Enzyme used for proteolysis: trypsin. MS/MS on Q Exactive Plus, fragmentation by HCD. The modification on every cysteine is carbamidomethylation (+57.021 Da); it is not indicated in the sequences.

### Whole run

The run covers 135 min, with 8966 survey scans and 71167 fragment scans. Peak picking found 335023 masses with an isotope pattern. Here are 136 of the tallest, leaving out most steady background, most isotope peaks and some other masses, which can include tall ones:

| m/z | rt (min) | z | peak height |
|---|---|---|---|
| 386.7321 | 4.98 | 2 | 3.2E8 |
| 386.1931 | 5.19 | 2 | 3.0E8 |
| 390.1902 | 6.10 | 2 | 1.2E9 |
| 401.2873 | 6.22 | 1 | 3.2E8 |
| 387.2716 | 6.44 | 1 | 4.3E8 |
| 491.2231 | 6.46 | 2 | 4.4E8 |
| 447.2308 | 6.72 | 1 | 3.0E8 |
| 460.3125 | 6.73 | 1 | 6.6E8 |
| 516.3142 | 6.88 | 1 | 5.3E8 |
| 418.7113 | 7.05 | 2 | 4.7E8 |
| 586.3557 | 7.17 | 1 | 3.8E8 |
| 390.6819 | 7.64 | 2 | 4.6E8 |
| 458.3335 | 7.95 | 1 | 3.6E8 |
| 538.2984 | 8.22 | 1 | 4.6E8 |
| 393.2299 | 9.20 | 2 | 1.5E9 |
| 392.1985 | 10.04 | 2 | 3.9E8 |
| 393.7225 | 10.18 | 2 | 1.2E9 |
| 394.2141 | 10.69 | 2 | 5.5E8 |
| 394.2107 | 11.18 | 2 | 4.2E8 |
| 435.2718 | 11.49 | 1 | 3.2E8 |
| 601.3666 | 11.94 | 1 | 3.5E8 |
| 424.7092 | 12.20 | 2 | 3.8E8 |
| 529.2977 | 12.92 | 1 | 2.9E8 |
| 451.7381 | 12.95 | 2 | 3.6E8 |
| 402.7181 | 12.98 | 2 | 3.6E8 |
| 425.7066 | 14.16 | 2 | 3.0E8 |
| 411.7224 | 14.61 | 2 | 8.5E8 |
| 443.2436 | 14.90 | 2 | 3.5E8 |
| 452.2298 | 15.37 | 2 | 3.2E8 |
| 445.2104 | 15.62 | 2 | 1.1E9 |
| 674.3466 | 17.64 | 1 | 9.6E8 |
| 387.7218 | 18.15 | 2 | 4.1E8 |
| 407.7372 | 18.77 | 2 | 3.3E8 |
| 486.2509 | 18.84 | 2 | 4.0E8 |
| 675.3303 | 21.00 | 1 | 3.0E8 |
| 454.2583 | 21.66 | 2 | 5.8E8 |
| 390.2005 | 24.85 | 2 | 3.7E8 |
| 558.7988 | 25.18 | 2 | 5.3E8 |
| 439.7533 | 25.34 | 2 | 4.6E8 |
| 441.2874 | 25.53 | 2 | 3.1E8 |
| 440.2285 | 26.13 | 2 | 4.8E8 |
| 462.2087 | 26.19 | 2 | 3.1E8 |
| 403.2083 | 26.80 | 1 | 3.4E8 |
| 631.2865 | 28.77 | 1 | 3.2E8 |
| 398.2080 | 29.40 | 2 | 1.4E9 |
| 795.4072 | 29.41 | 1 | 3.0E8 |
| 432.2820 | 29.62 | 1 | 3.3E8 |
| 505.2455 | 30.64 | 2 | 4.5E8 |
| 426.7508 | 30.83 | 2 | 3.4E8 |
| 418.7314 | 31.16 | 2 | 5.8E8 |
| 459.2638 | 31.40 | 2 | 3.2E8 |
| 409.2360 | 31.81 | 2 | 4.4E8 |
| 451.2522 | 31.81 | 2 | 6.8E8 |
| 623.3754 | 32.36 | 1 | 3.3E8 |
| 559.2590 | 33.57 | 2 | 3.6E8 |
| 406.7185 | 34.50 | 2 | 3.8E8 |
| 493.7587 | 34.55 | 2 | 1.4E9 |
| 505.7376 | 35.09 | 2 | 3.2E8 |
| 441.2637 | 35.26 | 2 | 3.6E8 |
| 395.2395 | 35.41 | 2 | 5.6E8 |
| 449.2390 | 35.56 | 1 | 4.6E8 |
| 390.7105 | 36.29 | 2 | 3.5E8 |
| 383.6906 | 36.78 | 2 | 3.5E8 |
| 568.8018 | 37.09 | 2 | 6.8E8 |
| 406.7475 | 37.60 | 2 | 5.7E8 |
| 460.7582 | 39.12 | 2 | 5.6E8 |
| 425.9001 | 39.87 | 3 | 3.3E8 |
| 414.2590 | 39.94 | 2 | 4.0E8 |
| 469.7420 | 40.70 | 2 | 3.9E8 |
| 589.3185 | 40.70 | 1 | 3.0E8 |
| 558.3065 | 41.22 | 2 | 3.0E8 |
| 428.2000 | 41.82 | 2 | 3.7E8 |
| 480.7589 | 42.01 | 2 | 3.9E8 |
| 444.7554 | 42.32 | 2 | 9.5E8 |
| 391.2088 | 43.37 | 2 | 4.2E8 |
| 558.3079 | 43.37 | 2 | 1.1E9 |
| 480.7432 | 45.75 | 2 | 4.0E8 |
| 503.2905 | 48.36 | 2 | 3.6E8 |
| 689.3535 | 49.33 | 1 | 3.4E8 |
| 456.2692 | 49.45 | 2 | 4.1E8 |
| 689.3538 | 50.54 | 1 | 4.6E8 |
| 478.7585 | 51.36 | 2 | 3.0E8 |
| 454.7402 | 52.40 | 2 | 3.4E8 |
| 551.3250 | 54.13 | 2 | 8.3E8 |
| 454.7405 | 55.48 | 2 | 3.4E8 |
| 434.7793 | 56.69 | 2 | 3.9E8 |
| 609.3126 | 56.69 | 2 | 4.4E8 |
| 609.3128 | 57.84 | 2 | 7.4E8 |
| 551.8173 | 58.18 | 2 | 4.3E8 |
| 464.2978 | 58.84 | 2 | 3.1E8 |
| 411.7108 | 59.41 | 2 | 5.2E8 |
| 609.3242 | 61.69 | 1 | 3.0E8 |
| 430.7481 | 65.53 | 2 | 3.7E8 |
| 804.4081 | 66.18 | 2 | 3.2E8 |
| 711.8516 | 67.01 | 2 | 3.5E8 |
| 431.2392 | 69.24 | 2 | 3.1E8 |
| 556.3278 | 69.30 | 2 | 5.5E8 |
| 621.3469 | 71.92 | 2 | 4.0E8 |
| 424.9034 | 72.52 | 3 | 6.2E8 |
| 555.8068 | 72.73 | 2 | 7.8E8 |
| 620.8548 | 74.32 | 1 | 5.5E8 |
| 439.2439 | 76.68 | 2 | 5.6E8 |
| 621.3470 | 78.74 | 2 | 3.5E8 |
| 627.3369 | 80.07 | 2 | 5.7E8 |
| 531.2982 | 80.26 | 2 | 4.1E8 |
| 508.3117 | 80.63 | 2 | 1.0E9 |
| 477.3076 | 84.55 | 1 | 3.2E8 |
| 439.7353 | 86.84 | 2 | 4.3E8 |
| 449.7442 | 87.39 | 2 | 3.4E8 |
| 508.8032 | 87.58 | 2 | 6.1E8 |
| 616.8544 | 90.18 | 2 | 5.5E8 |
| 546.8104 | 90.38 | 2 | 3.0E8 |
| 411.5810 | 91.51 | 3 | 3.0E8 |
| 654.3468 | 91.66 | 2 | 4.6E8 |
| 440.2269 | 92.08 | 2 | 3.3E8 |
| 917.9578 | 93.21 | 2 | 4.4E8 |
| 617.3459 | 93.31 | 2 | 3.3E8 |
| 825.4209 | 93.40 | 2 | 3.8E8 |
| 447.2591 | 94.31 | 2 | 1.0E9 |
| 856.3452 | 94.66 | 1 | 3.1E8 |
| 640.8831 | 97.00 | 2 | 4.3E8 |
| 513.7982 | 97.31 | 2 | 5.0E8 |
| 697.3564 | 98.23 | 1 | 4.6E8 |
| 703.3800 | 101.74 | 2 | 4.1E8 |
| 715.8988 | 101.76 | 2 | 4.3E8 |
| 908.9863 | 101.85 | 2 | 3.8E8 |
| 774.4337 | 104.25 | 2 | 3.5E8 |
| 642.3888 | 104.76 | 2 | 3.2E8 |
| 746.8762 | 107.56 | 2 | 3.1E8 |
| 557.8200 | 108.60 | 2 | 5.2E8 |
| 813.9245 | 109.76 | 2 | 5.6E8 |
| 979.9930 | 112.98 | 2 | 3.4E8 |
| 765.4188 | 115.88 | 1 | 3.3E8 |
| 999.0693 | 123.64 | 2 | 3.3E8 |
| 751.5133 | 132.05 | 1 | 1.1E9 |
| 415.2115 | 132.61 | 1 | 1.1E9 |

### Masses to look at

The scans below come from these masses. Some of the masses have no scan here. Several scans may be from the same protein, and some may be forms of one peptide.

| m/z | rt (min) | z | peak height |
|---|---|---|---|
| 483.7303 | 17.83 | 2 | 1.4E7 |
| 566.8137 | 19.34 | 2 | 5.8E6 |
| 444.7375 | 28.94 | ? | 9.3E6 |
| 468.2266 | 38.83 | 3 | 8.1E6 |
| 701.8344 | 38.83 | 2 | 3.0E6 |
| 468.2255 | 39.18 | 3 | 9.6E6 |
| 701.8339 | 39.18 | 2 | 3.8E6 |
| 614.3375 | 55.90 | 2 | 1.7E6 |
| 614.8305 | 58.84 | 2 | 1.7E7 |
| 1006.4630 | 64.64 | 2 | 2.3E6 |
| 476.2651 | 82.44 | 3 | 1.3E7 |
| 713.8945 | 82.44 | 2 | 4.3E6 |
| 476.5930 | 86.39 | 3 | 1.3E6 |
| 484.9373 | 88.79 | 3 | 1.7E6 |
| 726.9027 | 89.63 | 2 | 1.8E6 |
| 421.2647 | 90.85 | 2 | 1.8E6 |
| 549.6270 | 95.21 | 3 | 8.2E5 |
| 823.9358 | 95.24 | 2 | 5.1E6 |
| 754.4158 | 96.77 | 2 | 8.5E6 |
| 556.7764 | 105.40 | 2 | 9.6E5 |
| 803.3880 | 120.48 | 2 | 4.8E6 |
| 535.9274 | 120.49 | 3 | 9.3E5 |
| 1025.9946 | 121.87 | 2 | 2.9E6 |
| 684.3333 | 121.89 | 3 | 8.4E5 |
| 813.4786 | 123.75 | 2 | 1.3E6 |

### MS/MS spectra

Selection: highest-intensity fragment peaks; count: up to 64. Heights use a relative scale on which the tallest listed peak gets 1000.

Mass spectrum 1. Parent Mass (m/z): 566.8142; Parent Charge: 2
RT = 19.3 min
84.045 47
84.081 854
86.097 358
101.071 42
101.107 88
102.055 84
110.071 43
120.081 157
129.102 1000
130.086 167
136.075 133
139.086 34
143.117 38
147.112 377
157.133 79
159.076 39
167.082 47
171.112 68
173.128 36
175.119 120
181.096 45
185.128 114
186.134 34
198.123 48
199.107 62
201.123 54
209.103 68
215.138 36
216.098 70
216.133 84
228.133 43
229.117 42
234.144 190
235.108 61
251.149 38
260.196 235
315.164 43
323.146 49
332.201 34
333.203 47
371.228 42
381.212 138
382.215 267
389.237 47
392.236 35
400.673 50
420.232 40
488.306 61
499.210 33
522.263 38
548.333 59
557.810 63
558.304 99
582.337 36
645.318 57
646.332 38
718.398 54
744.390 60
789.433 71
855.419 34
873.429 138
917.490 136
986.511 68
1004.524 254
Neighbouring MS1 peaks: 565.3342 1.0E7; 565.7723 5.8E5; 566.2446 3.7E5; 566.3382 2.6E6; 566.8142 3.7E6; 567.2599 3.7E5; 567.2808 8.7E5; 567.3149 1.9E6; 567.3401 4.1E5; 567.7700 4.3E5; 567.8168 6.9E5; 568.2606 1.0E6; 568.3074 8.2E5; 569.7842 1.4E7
Rank 1: KSGAATEVELK (99%)
Annotation: y1-H2O 129.10, K-NH3 immonium 84.08, y1 147.11, L/I immonium 86.10, y10 1004.52, y2 260.20, y1-NH3 130.09, b9 873.43, y9 917.49, parent-NH3(2+) 558.30, a1 101.11, E immonium 102.06, b2 216.13, y7 789.43, internal-SGA 216.10, b10 986.51, parent-H2O(2+) 557.81, b2-NH3 199.11, y4 488.31, b8 744.39, b7 645.32, y6 718.40, b2-H2O 198.12, E-H2O immonium 84.05, y3 389.24, y3-H2O 371.23, b9-H2O 855.42

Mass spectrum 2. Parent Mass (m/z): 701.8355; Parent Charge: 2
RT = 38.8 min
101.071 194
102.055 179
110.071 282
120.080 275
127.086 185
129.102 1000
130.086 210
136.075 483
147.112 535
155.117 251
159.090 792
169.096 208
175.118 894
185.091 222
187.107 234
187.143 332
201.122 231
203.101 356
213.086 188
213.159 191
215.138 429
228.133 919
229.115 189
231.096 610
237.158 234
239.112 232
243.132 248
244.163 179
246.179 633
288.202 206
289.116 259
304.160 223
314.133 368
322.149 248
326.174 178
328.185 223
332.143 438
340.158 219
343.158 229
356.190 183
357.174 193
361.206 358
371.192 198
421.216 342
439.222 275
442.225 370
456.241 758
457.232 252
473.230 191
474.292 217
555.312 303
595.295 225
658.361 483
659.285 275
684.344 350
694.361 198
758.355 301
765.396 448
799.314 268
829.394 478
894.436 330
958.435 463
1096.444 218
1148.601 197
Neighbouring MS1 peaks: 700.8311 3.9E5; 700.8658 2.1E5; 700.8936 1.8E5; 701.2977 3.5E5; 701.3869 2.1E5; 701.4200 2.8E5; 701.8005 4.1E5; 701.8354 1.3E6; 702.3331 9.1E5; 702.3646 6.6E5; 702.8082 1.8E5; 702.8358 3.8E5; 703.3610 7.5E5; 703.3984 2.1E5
Rank 1: TETLEAVEM(ox)AHR (99%)
Annotation: y1 175.12, b2 231.10, y7 829.39, y8 958.44, y7-CH4SO 765.40, b3 332.14, b3-H2O 314.13, a2 203.10, y8-CH4SO 894.44, y6 758.36, H immonium 110.07, y5 659.29, y6-CH4SO 694.36, b2-H2O 213.09, E immonium 102.06

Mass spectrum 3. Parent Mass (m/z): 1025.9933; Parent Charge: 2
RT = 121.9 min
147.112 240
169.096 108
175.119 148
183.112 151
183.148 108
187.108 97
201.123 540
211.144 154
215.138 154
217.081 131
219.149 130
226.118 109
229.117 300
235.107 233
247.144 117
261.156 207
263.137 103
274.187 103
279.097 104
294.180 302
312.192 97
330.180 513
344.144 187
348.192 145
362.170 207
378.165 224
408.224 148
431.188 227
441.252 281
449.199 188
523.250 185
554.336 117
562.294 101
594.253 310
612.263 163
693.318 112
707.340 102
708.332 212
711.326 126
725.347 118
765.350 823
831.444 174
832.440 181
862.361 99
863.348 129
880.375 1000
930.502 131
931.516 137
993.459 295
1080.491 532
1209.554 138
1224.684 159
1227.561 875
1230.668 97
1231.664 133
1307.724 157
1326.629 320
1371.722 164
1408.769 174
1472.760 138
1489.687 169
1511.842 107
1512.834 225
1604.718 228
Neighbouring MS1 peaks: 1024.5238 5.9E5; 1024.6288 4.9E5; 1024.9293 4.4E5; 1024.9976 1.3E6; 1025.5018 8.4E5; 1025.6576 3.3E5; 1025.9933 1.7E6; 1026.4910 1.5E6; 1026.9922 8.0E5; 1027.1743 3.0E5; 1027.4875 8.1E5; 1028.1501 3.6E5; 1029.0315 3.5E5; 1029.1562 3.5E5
Rank 1: ISFVDYVFSLN(deam)GGQN(deam)FNK (98%)
Annotation: y8 880.38, y11 1227.56, y7 765.35, b2 201.12, y10 1080.49, b3-H2O 330.18, y12 1326.63, internal-LN(deam) 229.12, y9 993.46, y1 147.11, internal-SF 235.11, y14 1604.72, internal-VDY 378.17, y6 708.33, internal-FVD 362.17, y2 261.16, internal-SFVD 449.20, y4 523.25, y13 1489.69, b2-H2O 183.11, y3 408.22, b3 348.19, y11-H2O 1209.55, internal-FV-CO 219.15, y8-NH3 863.35, b6 725.35, internal-FV 247.14, internal-DY 279.10, internal-YV 263.14, b6-H2O 707.34

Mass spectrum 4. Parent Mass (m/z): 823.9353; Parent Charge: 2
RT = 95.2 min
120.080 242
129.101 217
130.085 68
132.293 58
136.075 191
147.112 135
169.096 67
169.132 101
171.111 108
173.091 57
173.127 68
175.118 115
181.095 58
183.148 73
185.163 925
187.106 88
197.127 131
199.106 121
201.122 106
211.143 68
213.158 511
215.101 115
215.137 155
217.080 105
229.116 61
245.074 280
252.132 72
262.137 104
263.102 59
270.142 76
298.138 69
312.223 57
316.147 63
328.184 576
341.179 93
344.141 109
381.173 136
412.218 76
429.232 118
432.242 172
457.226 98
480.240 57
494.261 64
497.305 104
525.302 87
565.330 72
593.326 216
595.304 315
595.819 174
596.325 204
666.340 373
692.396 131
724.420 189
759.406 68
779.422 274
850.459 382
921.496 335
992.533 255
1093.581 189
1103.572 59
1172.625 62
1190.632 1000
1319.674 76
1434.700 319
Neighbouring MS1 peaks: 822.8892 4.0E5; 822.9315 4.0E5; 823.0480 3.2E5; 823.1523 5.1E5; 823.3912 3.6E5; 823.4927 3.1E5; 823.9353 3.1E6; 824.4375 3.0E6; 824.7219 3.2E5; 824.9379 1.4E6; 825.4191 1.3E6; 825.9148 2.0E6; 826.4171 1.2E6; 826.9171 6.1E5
Rank 1: IVN(deam)EPTAAALAYGLDK (99%)
Annotation: y12 1190.63, a2 185.16, b3 328.18, b2 213.16, y8 850.46, y6 666.34, y9 921.50, y14 1434.70, y5 595.30, internal-N(deam)E 245.07, y7 779.42, y10 992.53, y1-H2O 129.10, y12(2+) 13C 596.33, Y immonium 136.08, y11 1093.58, y12(2+) 595.82, y4 432.24, y1 147.11, internal-PT 199.11, a4 429.23, internal-VN(deam) 215.10, internal-VN(deam)E 344.14, internal-GL 171.11, internal-LD-CO 201.12, internal-N(deam)E-CO 217.08, y2 262.14, b4 457.23, internal-PTAA 341.18, internal-VN(deam)-CO 187.11, internal-PTAAAL 525.30, internal-PTA 270.14, y13 1319.67, internal-PTAAA 412.22, internal-PTA-H2O 252.13, y1-NH3 130.09, y12-H2O 1172.63, internal-LD 229.12, internal-PT-H2O 181.10, internal-TA 173.09

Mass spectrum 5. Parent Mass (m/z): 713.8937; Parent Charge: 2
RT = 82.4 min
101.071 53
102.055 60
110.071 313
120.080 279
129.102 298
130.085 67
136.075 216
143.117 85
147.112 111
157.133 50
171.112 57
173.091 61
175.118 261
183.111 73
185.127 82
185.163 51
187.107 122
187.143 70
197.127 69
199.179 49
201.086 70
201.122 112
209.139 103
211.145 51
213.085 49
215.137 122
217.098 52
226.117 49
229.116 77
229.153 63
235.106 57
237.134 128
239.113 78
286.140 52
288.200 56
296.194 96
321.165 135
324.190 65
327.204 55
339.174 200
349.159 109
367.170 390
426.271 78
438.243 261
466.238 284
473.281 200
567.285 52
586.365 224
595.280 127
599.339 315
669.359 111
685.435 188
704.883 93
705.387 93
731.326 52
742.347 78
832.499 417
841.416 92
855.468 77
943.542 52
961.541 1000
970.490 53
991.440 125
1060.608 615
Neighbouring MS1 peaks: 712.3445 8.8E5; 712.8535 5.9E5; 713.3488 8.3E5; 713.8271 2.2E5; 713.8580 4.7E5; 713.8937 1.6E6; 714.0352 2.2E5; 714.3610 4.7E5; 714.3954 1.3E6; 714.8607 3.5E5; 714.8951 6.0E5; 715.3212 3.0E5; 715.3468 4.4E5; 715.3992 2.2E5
Rank 1: AGTHVEFVLGQIR (99%)
Annotation: y8 961.54, y9 1060.61, y7 832.50, b4 367.17, y10(2+) 599.34, H immonium 110.07, b5 466.24, F immonium 120.08, y1 175.12, a5 438.24, y5 586.37, y4 473.28, a4 339.17, y6 685.44, internal-HV 237.13, b6 595.28, internal-VE-CO 201.12, b4-H2O 349.16, internal-HV-CO 209.14, parent-H2O(2+) 13C 705.39, parent-H2O(2+) 704.88, b8 841.42, internal-LG-CO 143.12, b7 742.35, internal-TH 239.11, internal-VE 229.12, E immonium 102.06, internal-LG 171.11, y2 288.20, a2 101.07, a6 567.29

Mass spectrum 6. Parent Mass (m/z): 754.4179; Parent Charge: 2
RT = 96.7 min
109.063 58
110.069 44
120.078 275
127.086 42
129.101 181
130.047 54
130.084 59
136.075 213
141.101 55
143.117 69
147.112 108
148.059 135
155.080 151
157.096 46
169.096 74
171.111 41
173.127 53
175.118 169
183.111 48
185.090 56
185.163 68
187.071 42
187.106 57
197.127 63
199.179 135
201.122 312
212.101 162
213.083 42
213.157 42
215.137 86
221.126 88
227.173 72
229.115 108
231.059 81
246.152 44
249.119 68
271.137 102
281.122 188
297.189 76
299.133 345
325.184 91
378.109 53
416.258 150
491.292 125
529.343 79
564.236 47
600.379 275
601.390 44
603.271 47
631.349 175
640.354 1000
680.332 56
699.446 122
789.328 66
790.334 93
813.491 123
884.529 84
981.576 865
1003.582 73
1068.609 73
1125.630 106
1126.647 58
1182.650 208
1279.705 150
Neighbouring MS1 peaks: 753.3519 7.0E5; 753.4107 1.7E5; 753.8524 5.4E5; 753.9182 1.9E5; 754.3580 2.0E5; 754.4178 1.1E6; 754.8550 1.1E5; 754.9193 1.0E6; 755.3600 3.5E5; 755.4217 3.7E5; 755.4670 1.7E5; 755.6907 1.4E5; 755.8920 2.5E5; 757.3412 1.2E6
Rank 1: DIPGGSPANVALGLAR (99%)
Annotation: y14(2+) 640.35, y10 981.58, internal-PGGS 299.13, a2 201.12, y6 600.38, y13 1182.65, y14-H2O(2+) 631.35, y1 175.12, internal-PGG 212.10, internal-PG 155.08, y14 1279.71, y4 416.26, y10(2+) 491.29, y8 813.49, y7 699.45, b2 229.12, y12 1125.63, internal-IPGG 325.18, y9 884.53, y5 529.34, internal-PA 169.10, y11 1068.61, internal-VA-CO 143.12, internal-SP 185.09, internal-PA-CO 141.10, internal-SP-CO 157.10, y2 246.15, internal-PG-CO 127.09, internal-VA 171.11

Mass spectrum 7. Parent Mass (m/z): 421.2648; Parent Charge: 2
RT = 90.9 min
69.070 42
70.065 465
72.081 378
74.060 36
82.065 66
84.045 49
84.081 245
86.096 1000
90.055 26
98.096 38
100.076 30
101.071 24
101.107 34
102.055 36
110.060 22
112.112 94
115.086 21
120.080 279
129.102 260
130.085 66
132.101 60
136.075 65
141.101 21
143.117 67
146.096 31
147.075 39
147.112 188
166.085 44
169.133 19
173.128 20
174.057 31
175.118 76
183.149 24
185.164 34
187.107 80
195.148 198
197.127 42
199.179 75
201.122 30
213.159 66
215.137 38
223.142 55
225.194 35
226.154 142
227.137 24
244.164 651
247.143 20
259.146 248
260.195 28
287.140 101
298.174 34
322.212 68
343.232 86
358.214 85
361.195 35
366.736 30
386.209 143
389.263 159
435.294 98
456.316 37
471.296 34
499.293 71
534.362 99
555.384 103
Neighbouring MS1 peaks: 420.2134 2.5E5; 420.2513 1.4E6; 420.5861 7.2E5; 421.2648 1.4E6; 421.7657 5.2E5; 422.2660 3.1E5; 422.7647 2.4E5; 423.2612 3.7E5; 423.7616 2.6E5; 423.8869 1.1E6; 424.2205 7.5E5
Rank 1: (+26)-M(ox)IVIVPK (90%)
Annotation: L/I immonium 86.10, y2 244.16, P immonium 70.07, V immonium 72.08, y1-H2O 129.10, a2 259.15, K-NH3 immonium 84.08, y1 147.11, parent-CH4SO(2+) 389.26, b3 386.21, y2-H2O 226.15, y5 555.38, b2 287.14, b5-CH4SO 534.36, b4-CH4SO 435.29, y3 343.23, a3 358.21, b4 499.29, b3-CH4SO 322.21, y1-NH3 130.09, internal-IV 213.16, b2-CH4SO 223.14, internal-VP 197.13, y4 456.32, a4 471.30, K immonium 101.11, internal-IV-CO 185.16, b1 174.06, y2-NH3 227.14, internal-VP-CO 169.13

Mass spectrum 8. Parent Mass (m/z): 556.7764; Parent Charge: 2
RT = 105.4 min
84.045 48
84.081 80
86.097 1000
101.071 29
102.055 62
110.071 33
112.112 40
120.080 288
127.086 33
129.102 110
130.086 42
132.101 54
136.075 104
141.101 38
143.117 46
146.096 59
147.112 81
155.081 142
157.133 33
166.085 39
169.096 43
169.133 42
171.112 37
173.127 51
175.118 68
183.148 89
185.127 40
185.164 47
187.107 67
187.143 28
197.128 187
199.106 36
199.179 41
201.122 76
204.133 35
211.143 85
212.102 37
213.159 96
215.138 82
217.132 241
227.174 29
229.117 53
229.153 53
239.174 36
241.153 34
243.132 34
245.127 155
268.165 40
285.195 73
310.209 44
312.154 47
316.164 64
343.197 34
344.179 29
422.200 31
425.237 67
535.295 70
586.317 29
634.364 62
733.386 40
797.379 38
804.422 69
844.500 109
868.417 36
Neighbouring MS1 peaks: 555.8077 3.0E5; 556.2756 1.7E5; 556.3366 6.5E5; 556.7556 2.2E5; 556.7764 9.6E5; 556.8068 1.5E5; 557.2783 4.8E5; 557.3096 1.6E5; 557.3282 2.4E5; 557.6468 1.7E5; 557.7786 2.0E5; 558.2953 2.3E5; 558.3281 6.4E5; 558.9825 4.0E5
Rank 1: (+26)-FAAFDIAM(ox)GK (70%) or other (30%)
Annotation: L/I immonium 86.10, F immonium 120.08, a2 217.13, b2 245.13, y1-H2O 129.10, y1 147.11, K-NH3 immonium 84.08, internal-DI-CO 201.12, y8-CH4SO 804.42, y2-NH3 187.11, b3 316.16, a1 146.10, internal-DI 229.12, y1-NH3 130.09, y7-CH4SO 733.39, internal-IA 185.13, y7 797.38, y8 868.42, y2 204.13, internal-IA-CO 157.13, y4 422.20, y6-CH4SO 586.32

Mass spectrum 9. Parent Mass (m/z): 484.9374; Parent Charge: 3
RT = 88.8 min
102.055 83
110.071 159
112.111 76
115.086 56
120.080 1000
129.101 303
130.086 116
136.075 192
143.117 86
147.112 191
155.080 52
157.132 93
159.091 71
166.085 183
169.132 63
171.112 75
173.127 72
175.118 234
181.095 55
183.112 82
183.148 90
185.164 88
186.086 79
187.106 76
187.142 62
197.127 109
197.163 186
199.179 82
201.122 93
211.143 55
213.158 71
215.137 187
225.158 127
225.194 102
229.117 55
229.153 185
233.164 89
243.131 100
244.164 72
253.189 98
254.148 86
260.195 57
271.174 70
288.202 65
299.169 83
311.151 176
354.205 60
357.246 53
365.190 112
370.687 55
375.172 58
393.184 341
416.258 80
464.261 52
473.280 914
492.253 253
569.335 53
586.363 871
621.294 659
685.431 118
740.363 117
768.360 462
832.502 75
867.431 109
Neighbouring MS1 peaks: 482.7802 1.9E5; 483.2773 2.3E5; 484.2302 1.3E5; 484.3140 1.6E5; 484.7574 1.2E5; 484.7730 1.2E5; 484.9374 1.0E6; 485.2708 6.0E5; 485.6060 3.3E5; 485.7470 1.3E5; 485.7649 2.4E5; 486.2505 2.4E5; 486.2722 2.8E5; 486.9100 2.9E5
Against scan 5, the neutral mass is about 26.02 Da heavier. Shared peaks include scan 5's y1, y2, y4, y5, y6 and y7. Moved by the same mass: that scan's b4 to 393.18, b5 to 492.25, b6 to 621.29, b7 to 768.36, b8 to 867.43.
Rank 1: (+26)-AGTHVEFVLGQIR (85%) or other (15%)
Annotation: F immonium 120.08, y4 473.28, y5 586.36, b6 621.29, b7 768.36, b4 393.18, b5 492.25, y1 175.12, b6(2+) 311.15, H immonium 110.07, y6 685.43, a7 740.36, a4 365.19, b8 867.43, internal-VE-CO 201.12, internal-VL-CO 185.16, internal-LG-CO 143.12, E immonium 102.06, internal-LGQ 299.17, y3 416.26, internal-GQ 186.09, internal-LG 171.11, y7 832.50, internal-VL 213.16, y2-NH3 271.17, y2 288.20, b4-H2O 375.17, internal-VE 229.12, y5-NH3 569.34, b2 155.08, a5 464.26

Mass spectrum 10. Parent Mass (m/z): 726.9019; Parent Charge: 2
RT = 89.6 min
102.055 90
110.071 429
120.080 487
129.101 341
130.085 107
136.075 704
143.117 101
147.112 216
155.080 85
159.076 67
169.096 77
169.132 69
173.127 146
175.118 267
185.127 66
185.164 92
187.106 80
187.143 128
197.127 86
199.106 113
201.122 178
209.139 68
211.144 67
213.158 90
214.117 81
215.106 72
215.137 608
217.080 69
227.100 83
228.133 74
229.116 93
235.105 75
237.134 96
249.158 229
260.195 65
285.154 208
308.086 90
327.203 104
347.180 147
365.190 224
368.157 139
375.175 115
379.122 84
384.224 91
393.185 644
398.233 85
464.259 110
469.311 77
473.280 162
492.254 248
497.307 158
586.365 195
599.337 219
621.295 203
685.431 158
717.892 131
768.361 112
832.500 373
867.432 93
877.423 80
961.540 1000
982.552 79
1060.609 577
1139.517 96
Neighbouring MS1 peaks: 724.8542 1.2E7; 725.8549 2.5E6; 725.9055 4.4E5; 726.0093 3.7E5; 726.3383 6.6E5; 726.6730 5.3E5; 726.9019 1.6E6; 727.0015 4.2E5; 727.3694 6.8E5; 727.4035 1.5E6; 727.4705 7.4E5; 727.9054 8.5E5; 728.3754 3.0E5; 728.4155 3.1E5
The same neutral mass as scan 9, in a different charge state. Recurring here: scan 9's b6, b7, b8, y1, y4, y5, y6 and y7.
Rank 1: (+26)-AGTHVEFVLGQIR (75%) or other (25%)
Annotation: y8 961.54, b4 393.19, y9 1060.61, F immonium 120.08, H immonium 110.07, y7 832.50, y1 175.12, b5 492.25, a4 365.19, y10(2+) 599.34, b6 621.30, y5 586.37, internal-VE-CO 201.12, y4 473.28, y6 685.43, parent-H2O(2+) 717.89, b4-H2O 375.18, b7 768.36, a5 464.26, internal-HV 237.13, b8 867.43, internal-VE 229.12, internal-VL-CO 185.16, E immonium 102.06, internal-VL 213.16, b2 155.08, a3 228.13, internal-HV-CO 209.14, internal-GT 159.08

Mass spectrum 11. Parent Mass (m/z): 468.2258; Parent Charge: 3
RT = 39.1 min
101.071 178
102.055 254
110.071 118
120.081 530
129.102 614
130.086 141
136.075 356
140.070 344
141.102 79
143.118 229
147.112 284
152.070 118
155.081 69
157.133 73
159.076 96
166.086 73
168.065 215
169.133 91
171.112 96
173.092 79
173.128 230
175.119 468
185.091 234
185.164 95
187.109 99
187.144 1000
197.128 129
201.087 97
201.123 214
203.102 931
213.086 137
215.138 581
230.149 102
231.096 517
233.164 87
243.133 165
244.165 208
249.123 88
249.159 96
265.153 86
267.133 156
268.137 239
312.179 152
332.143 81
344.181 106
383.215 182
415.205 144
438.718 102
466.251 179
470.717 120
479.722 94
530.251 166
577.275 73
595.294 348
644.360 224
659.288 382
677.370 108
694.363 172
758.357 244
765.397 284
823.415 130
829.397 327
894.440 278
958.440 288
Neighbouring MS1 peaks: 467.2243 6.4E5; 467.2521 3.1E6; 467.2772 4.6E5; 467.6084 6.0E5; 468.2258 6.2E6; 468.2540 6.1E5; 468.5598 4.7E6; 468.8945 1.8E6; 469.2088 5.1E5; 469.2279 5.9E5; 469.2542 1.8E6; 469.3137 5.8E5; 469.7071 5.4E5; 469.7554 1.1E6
Same neutral mass as scan 2, in a different charge state and at about the same time. Shared peaks include that scan's b2, b3, y1, y5, y6, y7 and y8.
Rank 1: TETLEAVEM(ox)AHR (99%)
Annotation: a2 203.10, b2 231.10, y1 175.12, y5 659.29, y5-CH4SO 595.29, y7 829.40, y8 958.44, y7-CH4SO 765.40, y8-CH4SO 894.44, E immonium 102.06, y6 758.36, y3 383.22, y4-CH4SO 466.25, y6-CH4SO 694.36, y4 530.25, y2 312.18, y7(2+) 415.21, b2-H2O 213.09, y8-H2O(2+) 470.72, H immonium 110.07, internal-ETL 344.18, y8(2+) 479.72, b3 332.14

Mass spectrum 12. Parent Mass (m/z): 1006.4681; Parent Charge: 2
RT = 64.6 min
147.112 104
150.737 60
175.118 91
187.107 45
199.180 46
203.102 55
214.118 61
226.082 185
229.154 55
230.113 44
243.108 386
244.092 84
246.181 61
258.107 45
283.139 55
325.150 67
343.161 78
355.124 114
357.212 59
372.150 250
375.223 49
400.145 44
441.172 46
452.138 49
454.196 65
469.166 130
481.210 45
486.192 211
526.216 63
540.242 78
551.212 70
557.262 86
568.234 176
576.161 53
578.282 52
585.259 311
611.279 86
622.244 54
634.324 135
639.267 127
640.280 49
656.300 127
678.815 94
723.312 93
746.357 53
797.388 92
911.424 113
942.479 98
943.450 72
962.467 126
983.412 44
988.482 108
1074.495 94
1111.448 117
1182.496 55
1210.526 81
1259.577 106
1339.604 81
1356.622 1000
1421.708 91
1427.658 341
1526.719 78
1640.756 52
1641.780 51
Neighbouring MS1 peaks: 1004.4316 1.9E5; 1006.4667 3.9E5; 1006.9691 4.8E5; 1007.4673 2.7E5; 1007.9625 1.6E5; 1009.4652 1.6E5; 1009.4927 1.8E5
Rank 1: NQENVAPGQYNYCVEVK (99%)
Annotation: y11 1356.62, b2 243.11, y12 1427.66, b5 585.26, b3 372.15, b4 486.19, b2-NH3 226.08, b5-NH3 568.23, y5 634.32, b4-NH3 469.17, b6-NH3 639.27, b6 656.30, b3-NH3 355.12, y7 911.42, y10 1259.58, y1 147.11, y8 1074.50, y11(2+) 678.82, internal-PGQYNY 723.31, y6 797.39, internal-EN 244.09, y11-NH3 1339.60, internal-ENV 343.16, y13 1526.72, internal-ENV-H2O 325.15, internal-NV 214.12, y2 246.18, y3-H2O 357.21, internal-PGQ 283.14, y2-NH3 229.15, y14 1640.76, y3 375.22, internal-QE 258.11, internal-QE-CO 230.11

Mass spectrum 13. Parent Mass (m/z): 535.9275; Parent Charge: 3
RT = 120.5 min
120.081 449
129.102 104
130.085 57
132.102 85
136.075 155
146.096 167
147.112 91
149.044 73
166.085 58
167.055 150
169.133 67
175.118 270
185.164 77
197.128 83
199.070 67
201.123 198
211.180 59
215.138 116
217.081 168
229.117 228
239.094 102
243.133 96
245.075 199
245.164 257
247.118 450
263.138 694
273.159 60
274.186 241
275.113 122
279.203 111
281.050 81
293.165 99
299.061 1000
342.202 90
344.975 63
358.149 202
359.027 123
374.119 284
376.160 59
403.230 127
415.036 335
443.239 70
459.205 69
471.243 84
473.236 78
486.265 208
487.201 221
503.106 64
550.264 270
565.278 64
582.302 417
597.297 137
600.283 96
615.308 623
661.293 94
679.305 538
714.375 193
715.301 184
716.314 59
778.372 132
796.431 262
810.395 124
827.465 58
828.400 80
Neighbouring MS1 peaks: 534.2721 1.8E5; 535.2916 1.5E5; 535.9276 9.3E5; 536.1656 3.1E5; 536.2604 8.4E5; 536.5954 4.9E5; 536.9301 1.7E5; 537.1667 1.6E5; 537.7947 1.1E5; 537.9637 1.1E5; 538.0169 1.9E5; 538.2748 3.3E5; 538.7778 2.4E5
Rank 1: DEELLDLVEM(ox)EVR (99%)
Annotation: y5-CH4SO 615.31, y5 679.31, b3 374.12, y4 550.26, y1 175.12, y2 274.19, b4 487.20, y4-CH4SO 486.27, b2 245.08, y6-CH4SO 714.38, a2 217.08, y6 778.37, y3 403.23, b5 600.28, y5-H2O 661.29, internal-LLD 342.20, internal-ELLD 471.24, b7 828.40, a4 459.21

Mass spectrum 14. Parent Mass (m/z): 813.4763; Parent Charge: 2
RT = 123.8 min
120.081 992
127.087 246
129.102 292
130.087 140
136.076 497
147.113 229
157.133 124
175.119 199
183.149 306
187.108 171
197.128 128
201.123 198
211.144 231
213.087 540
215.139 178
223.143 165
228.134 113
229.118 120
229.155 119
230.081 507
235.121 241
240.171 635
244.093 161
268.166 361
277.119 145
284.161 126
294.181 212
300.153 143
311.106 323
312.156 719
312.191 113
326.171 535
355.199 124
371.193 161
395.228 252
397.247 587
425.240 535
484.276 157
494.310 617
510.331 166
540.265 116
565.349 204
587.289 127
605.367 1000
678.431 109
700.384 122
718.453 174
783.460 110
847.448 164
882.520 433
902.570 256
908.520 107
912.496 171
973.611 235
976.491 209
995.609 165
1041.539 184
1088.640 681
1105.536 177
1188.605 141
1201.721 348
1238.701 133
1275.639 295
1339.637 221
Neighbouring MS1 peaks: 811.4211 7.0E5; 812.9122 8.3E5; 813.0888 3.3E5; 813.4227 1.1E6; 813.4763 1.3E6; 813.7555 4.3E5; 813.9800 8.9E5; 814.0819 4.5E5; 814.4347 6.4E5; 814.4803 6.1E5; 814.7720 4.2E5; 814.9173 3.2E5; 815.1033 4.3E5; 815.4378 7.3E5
Rank 1: LPDVLN(deam)AALLPITFK (99%)
Annotation: y5 605.37, F immonium 120.08, internal-PDV 312.16, y10 1088.64, a4 397.25, b4 425.24, b3 326.17, y11 1201.72, a2 183.15, y1-H2O 129.10, y8 902.57, y3 395.23, y9 973.61, b2 211.14, y1 147.11, y2 294.18, y6 718.45, internal-LN(deam)AA 371.19, internal-LN(deam)A 300.15, y1-NH3 130.09, internal-PDVLN(deam) 540.27, internal-PIT 312.19, b9 908.52

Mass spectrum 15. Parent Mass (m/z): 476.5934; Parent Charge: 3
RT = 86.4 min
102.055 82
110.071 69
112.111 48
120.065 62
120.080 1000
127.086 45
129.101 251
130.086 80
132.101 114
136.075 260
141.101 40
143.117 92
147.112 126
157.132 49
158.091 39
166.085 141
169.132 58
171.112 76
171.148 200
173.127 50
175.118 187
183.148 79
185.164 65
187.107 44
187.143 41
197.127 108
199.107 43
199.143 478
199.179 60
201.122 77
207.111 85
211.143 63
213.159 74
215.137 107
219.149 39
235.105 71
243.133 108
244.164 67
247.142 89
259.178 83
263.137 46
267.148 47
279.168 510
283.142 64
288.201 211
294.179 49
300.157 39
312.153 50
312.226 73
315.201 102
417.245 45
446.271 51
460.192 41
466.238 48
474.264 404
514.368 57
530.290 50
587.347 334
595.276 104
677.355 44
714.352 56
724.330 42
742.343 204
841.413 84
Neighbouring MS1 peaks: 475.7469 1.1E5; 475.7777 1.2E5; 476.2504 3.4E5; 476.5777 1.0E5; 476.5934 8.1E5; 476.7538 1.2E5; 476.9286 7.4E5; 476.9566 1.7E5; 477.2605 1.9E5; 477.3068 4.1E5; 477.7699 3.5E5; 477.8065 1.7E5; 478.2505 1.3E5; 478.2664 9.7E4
Against scan 5, this peptide measures about 0.99 Da heavier. Shared peaks include that scan's b5, b6, b7, b8, y1 and y2. Moved by the same mass: that scan's y4 to 474.26, y5 to 587.35.
Rank 1: AGTHVEFVLGQ(deam)IR (98%)
Annotation: F immonium 120.08, y4 474.26, y5 587.35, y2 288.20, b7 742.34, y1 175.12, b6 595.28, b8 841.41, E immonium 102.06, H immonium 110.07, a7 714.35, y5(2+) 294.18, b5 466.24, y3 417.25, b7-H2O 724.33, y1-NH3 158.09

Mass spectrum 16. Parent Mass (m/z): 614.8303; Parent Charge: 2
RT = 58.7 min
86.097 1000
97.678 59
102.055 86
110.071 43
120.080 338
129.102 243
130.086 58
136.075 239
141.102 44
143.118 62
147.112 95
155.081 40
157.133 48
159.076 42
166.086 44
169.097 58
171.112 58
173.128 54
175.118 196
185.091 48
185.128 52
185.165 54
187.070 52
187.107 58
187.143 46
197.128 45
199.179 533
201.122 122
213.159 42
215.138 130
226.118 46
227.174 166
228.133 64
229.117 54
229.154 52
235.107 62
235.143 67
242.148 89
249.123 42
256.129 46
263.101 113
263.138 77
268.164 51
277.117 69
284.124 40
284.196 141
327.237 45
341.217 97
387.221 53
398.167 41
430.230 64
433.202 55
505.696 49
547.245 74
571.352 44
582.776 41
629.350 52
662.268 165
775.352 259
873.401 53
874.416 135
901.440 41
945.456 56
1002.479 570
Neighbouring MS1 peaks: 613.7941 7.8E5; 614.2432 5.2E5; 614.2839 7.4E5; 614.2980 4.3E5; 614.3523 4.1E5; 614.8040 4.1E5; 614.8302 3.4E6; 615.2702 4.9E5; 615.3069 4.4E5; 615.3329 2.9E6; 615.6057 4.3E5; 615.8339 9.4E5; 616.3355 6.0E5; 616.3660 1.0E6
Rank 1: IIGAVLNDEQ(deam)R (55%) or IIGAVLN(deam)DEQR (45%)
The site of the modification is ambiguous.
Annotation (top candidate): L/I immonium 86.10, y9 1002.48, a2 199.18, y6 775.35, y1 175.12, b2 227.17, y5 662.27, b3 284.20, y7 874.42, internal-IGAV 341.22, internal-IGA 242.15, E immonium 102.06, internal-LN 228.13, internal-IG-CO 143.12, internal-IG 171.11, y8 945.46, y3 433.20, internal-VL-CO 185.17, internal-VL 213.16

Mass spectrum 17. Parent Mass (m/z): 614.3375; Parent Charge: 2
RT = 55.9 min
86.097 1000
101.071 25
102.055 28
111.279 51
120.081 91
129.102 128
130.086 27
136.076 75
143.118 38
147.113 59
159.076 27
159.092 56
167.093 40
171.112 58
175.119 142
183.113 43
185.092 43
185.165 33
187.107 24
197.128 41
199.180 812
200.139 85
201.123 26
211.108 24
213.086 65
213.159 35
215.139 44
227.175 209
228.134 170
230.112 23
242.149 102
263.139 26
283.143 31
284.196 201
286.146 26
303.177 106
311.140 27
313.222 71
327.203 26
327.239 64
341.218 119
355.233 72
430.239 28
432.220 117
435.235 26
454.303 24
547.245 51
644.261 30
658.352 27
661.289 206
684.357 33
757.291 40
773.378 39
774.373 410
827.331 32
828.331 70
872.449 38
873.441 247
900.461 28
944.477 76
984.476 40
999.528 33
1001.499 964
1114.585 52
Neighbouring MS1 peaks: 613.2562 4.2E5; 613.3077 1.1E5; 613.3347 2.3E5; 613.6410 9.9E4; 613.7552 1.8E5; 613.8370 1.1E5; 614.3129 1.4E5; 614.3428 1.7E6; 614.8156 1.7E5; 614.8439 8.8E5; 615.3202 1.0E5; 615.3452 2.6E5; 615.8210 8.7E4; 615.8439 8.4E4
Rank 1: IIGAVLNDEQR (99%)
Annotation: L/I immonium 86.10, y9 1001.50, a2 199.18, y6 774.37, y7 873.44, b2 227.18, y5 661.29, b3 284.20, internal-LN 228.13, y1 175.12, internal-IGAV 341.22, y3 432.22, y2 303.18, internal-IGA 242.15, internal-LN-CO 200.14, y8 944.48, b4 355.23, a4 327.24, internal-IG 171.11, y10 1114.59, y4 547.25, y9-NH3 984.48, internal-IG-CO 143.12, internal-VL 213.16, internal-VL-CO 185.17, y5-NH3 644.26, E immonium 102.06, internal-VLN 327.20, Q immonium 101.07, b5 454.30

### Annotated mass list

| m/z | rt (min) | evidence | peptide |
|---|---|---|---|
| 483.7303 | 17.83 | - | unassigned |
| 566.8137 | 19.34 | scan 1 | KSGAATEVELK |
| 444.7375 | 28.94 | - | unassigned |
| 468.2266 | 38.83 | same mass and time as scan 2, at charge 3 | TETLEAVEM(ox)AHR |
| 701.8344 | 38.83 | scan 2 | TETLEAVEM(ox)AHR |
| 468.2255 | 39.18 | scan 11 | TETLEAVEM(ox)AHR |
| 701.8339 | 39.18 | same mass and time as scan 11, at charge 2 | TETLEAVEM(ox)AHR |
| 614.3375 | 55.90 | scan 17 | IIGAVLNDEQR |
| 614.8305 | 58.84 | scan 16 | IIGAVLNDEQ(deam)R (site uncertain) |
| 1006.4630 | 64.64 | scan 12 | NQENVAPGQYNYCVEVK |
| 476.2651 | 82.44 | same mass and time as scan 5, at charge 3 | AGTHVEFVLGQIR |
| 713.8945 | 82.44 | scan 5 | AGTHVEFVLGQIR |
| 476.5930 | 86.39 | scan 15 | AGTHVEFVLGQ(deam)IR |
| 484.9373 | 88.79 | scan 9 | (+26)-AGTHVEFVLGQIR |
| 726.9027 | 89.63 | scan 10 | (+26)-AGTHVEFVLGQIR (uncertain) |
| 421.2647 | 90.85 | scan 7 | (+26)-M(ox)IVIVPK |
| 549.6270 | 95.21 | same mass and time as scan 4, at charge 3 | IVN(deam)EPTAAALAYGLDK |
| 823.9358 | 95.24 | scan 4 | IVN(deam)EPTAAALAYGLDK |
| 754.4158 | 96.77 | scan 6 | DIPGGSPANVALGLAR |
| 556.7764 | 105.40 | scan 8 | (+26)-FAAFDIAM(ox)GK (uncertain) |
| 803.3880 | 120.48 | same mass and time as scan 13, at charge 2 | DEELLDLVEM(ox)EVR |
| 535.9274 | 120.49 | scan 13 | DEELLDLVEM(ox)EVR |
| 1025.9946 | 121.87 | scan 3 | ISFVDYVFSLN(deam)GGQN(deam)FNK |
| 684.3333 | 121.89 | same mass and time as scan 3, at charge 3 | ISFVDYVFSLN(deam)GGQN(deam)FNK |
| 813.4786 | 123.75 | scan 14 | LPDVLN(deam)AALLPITFK |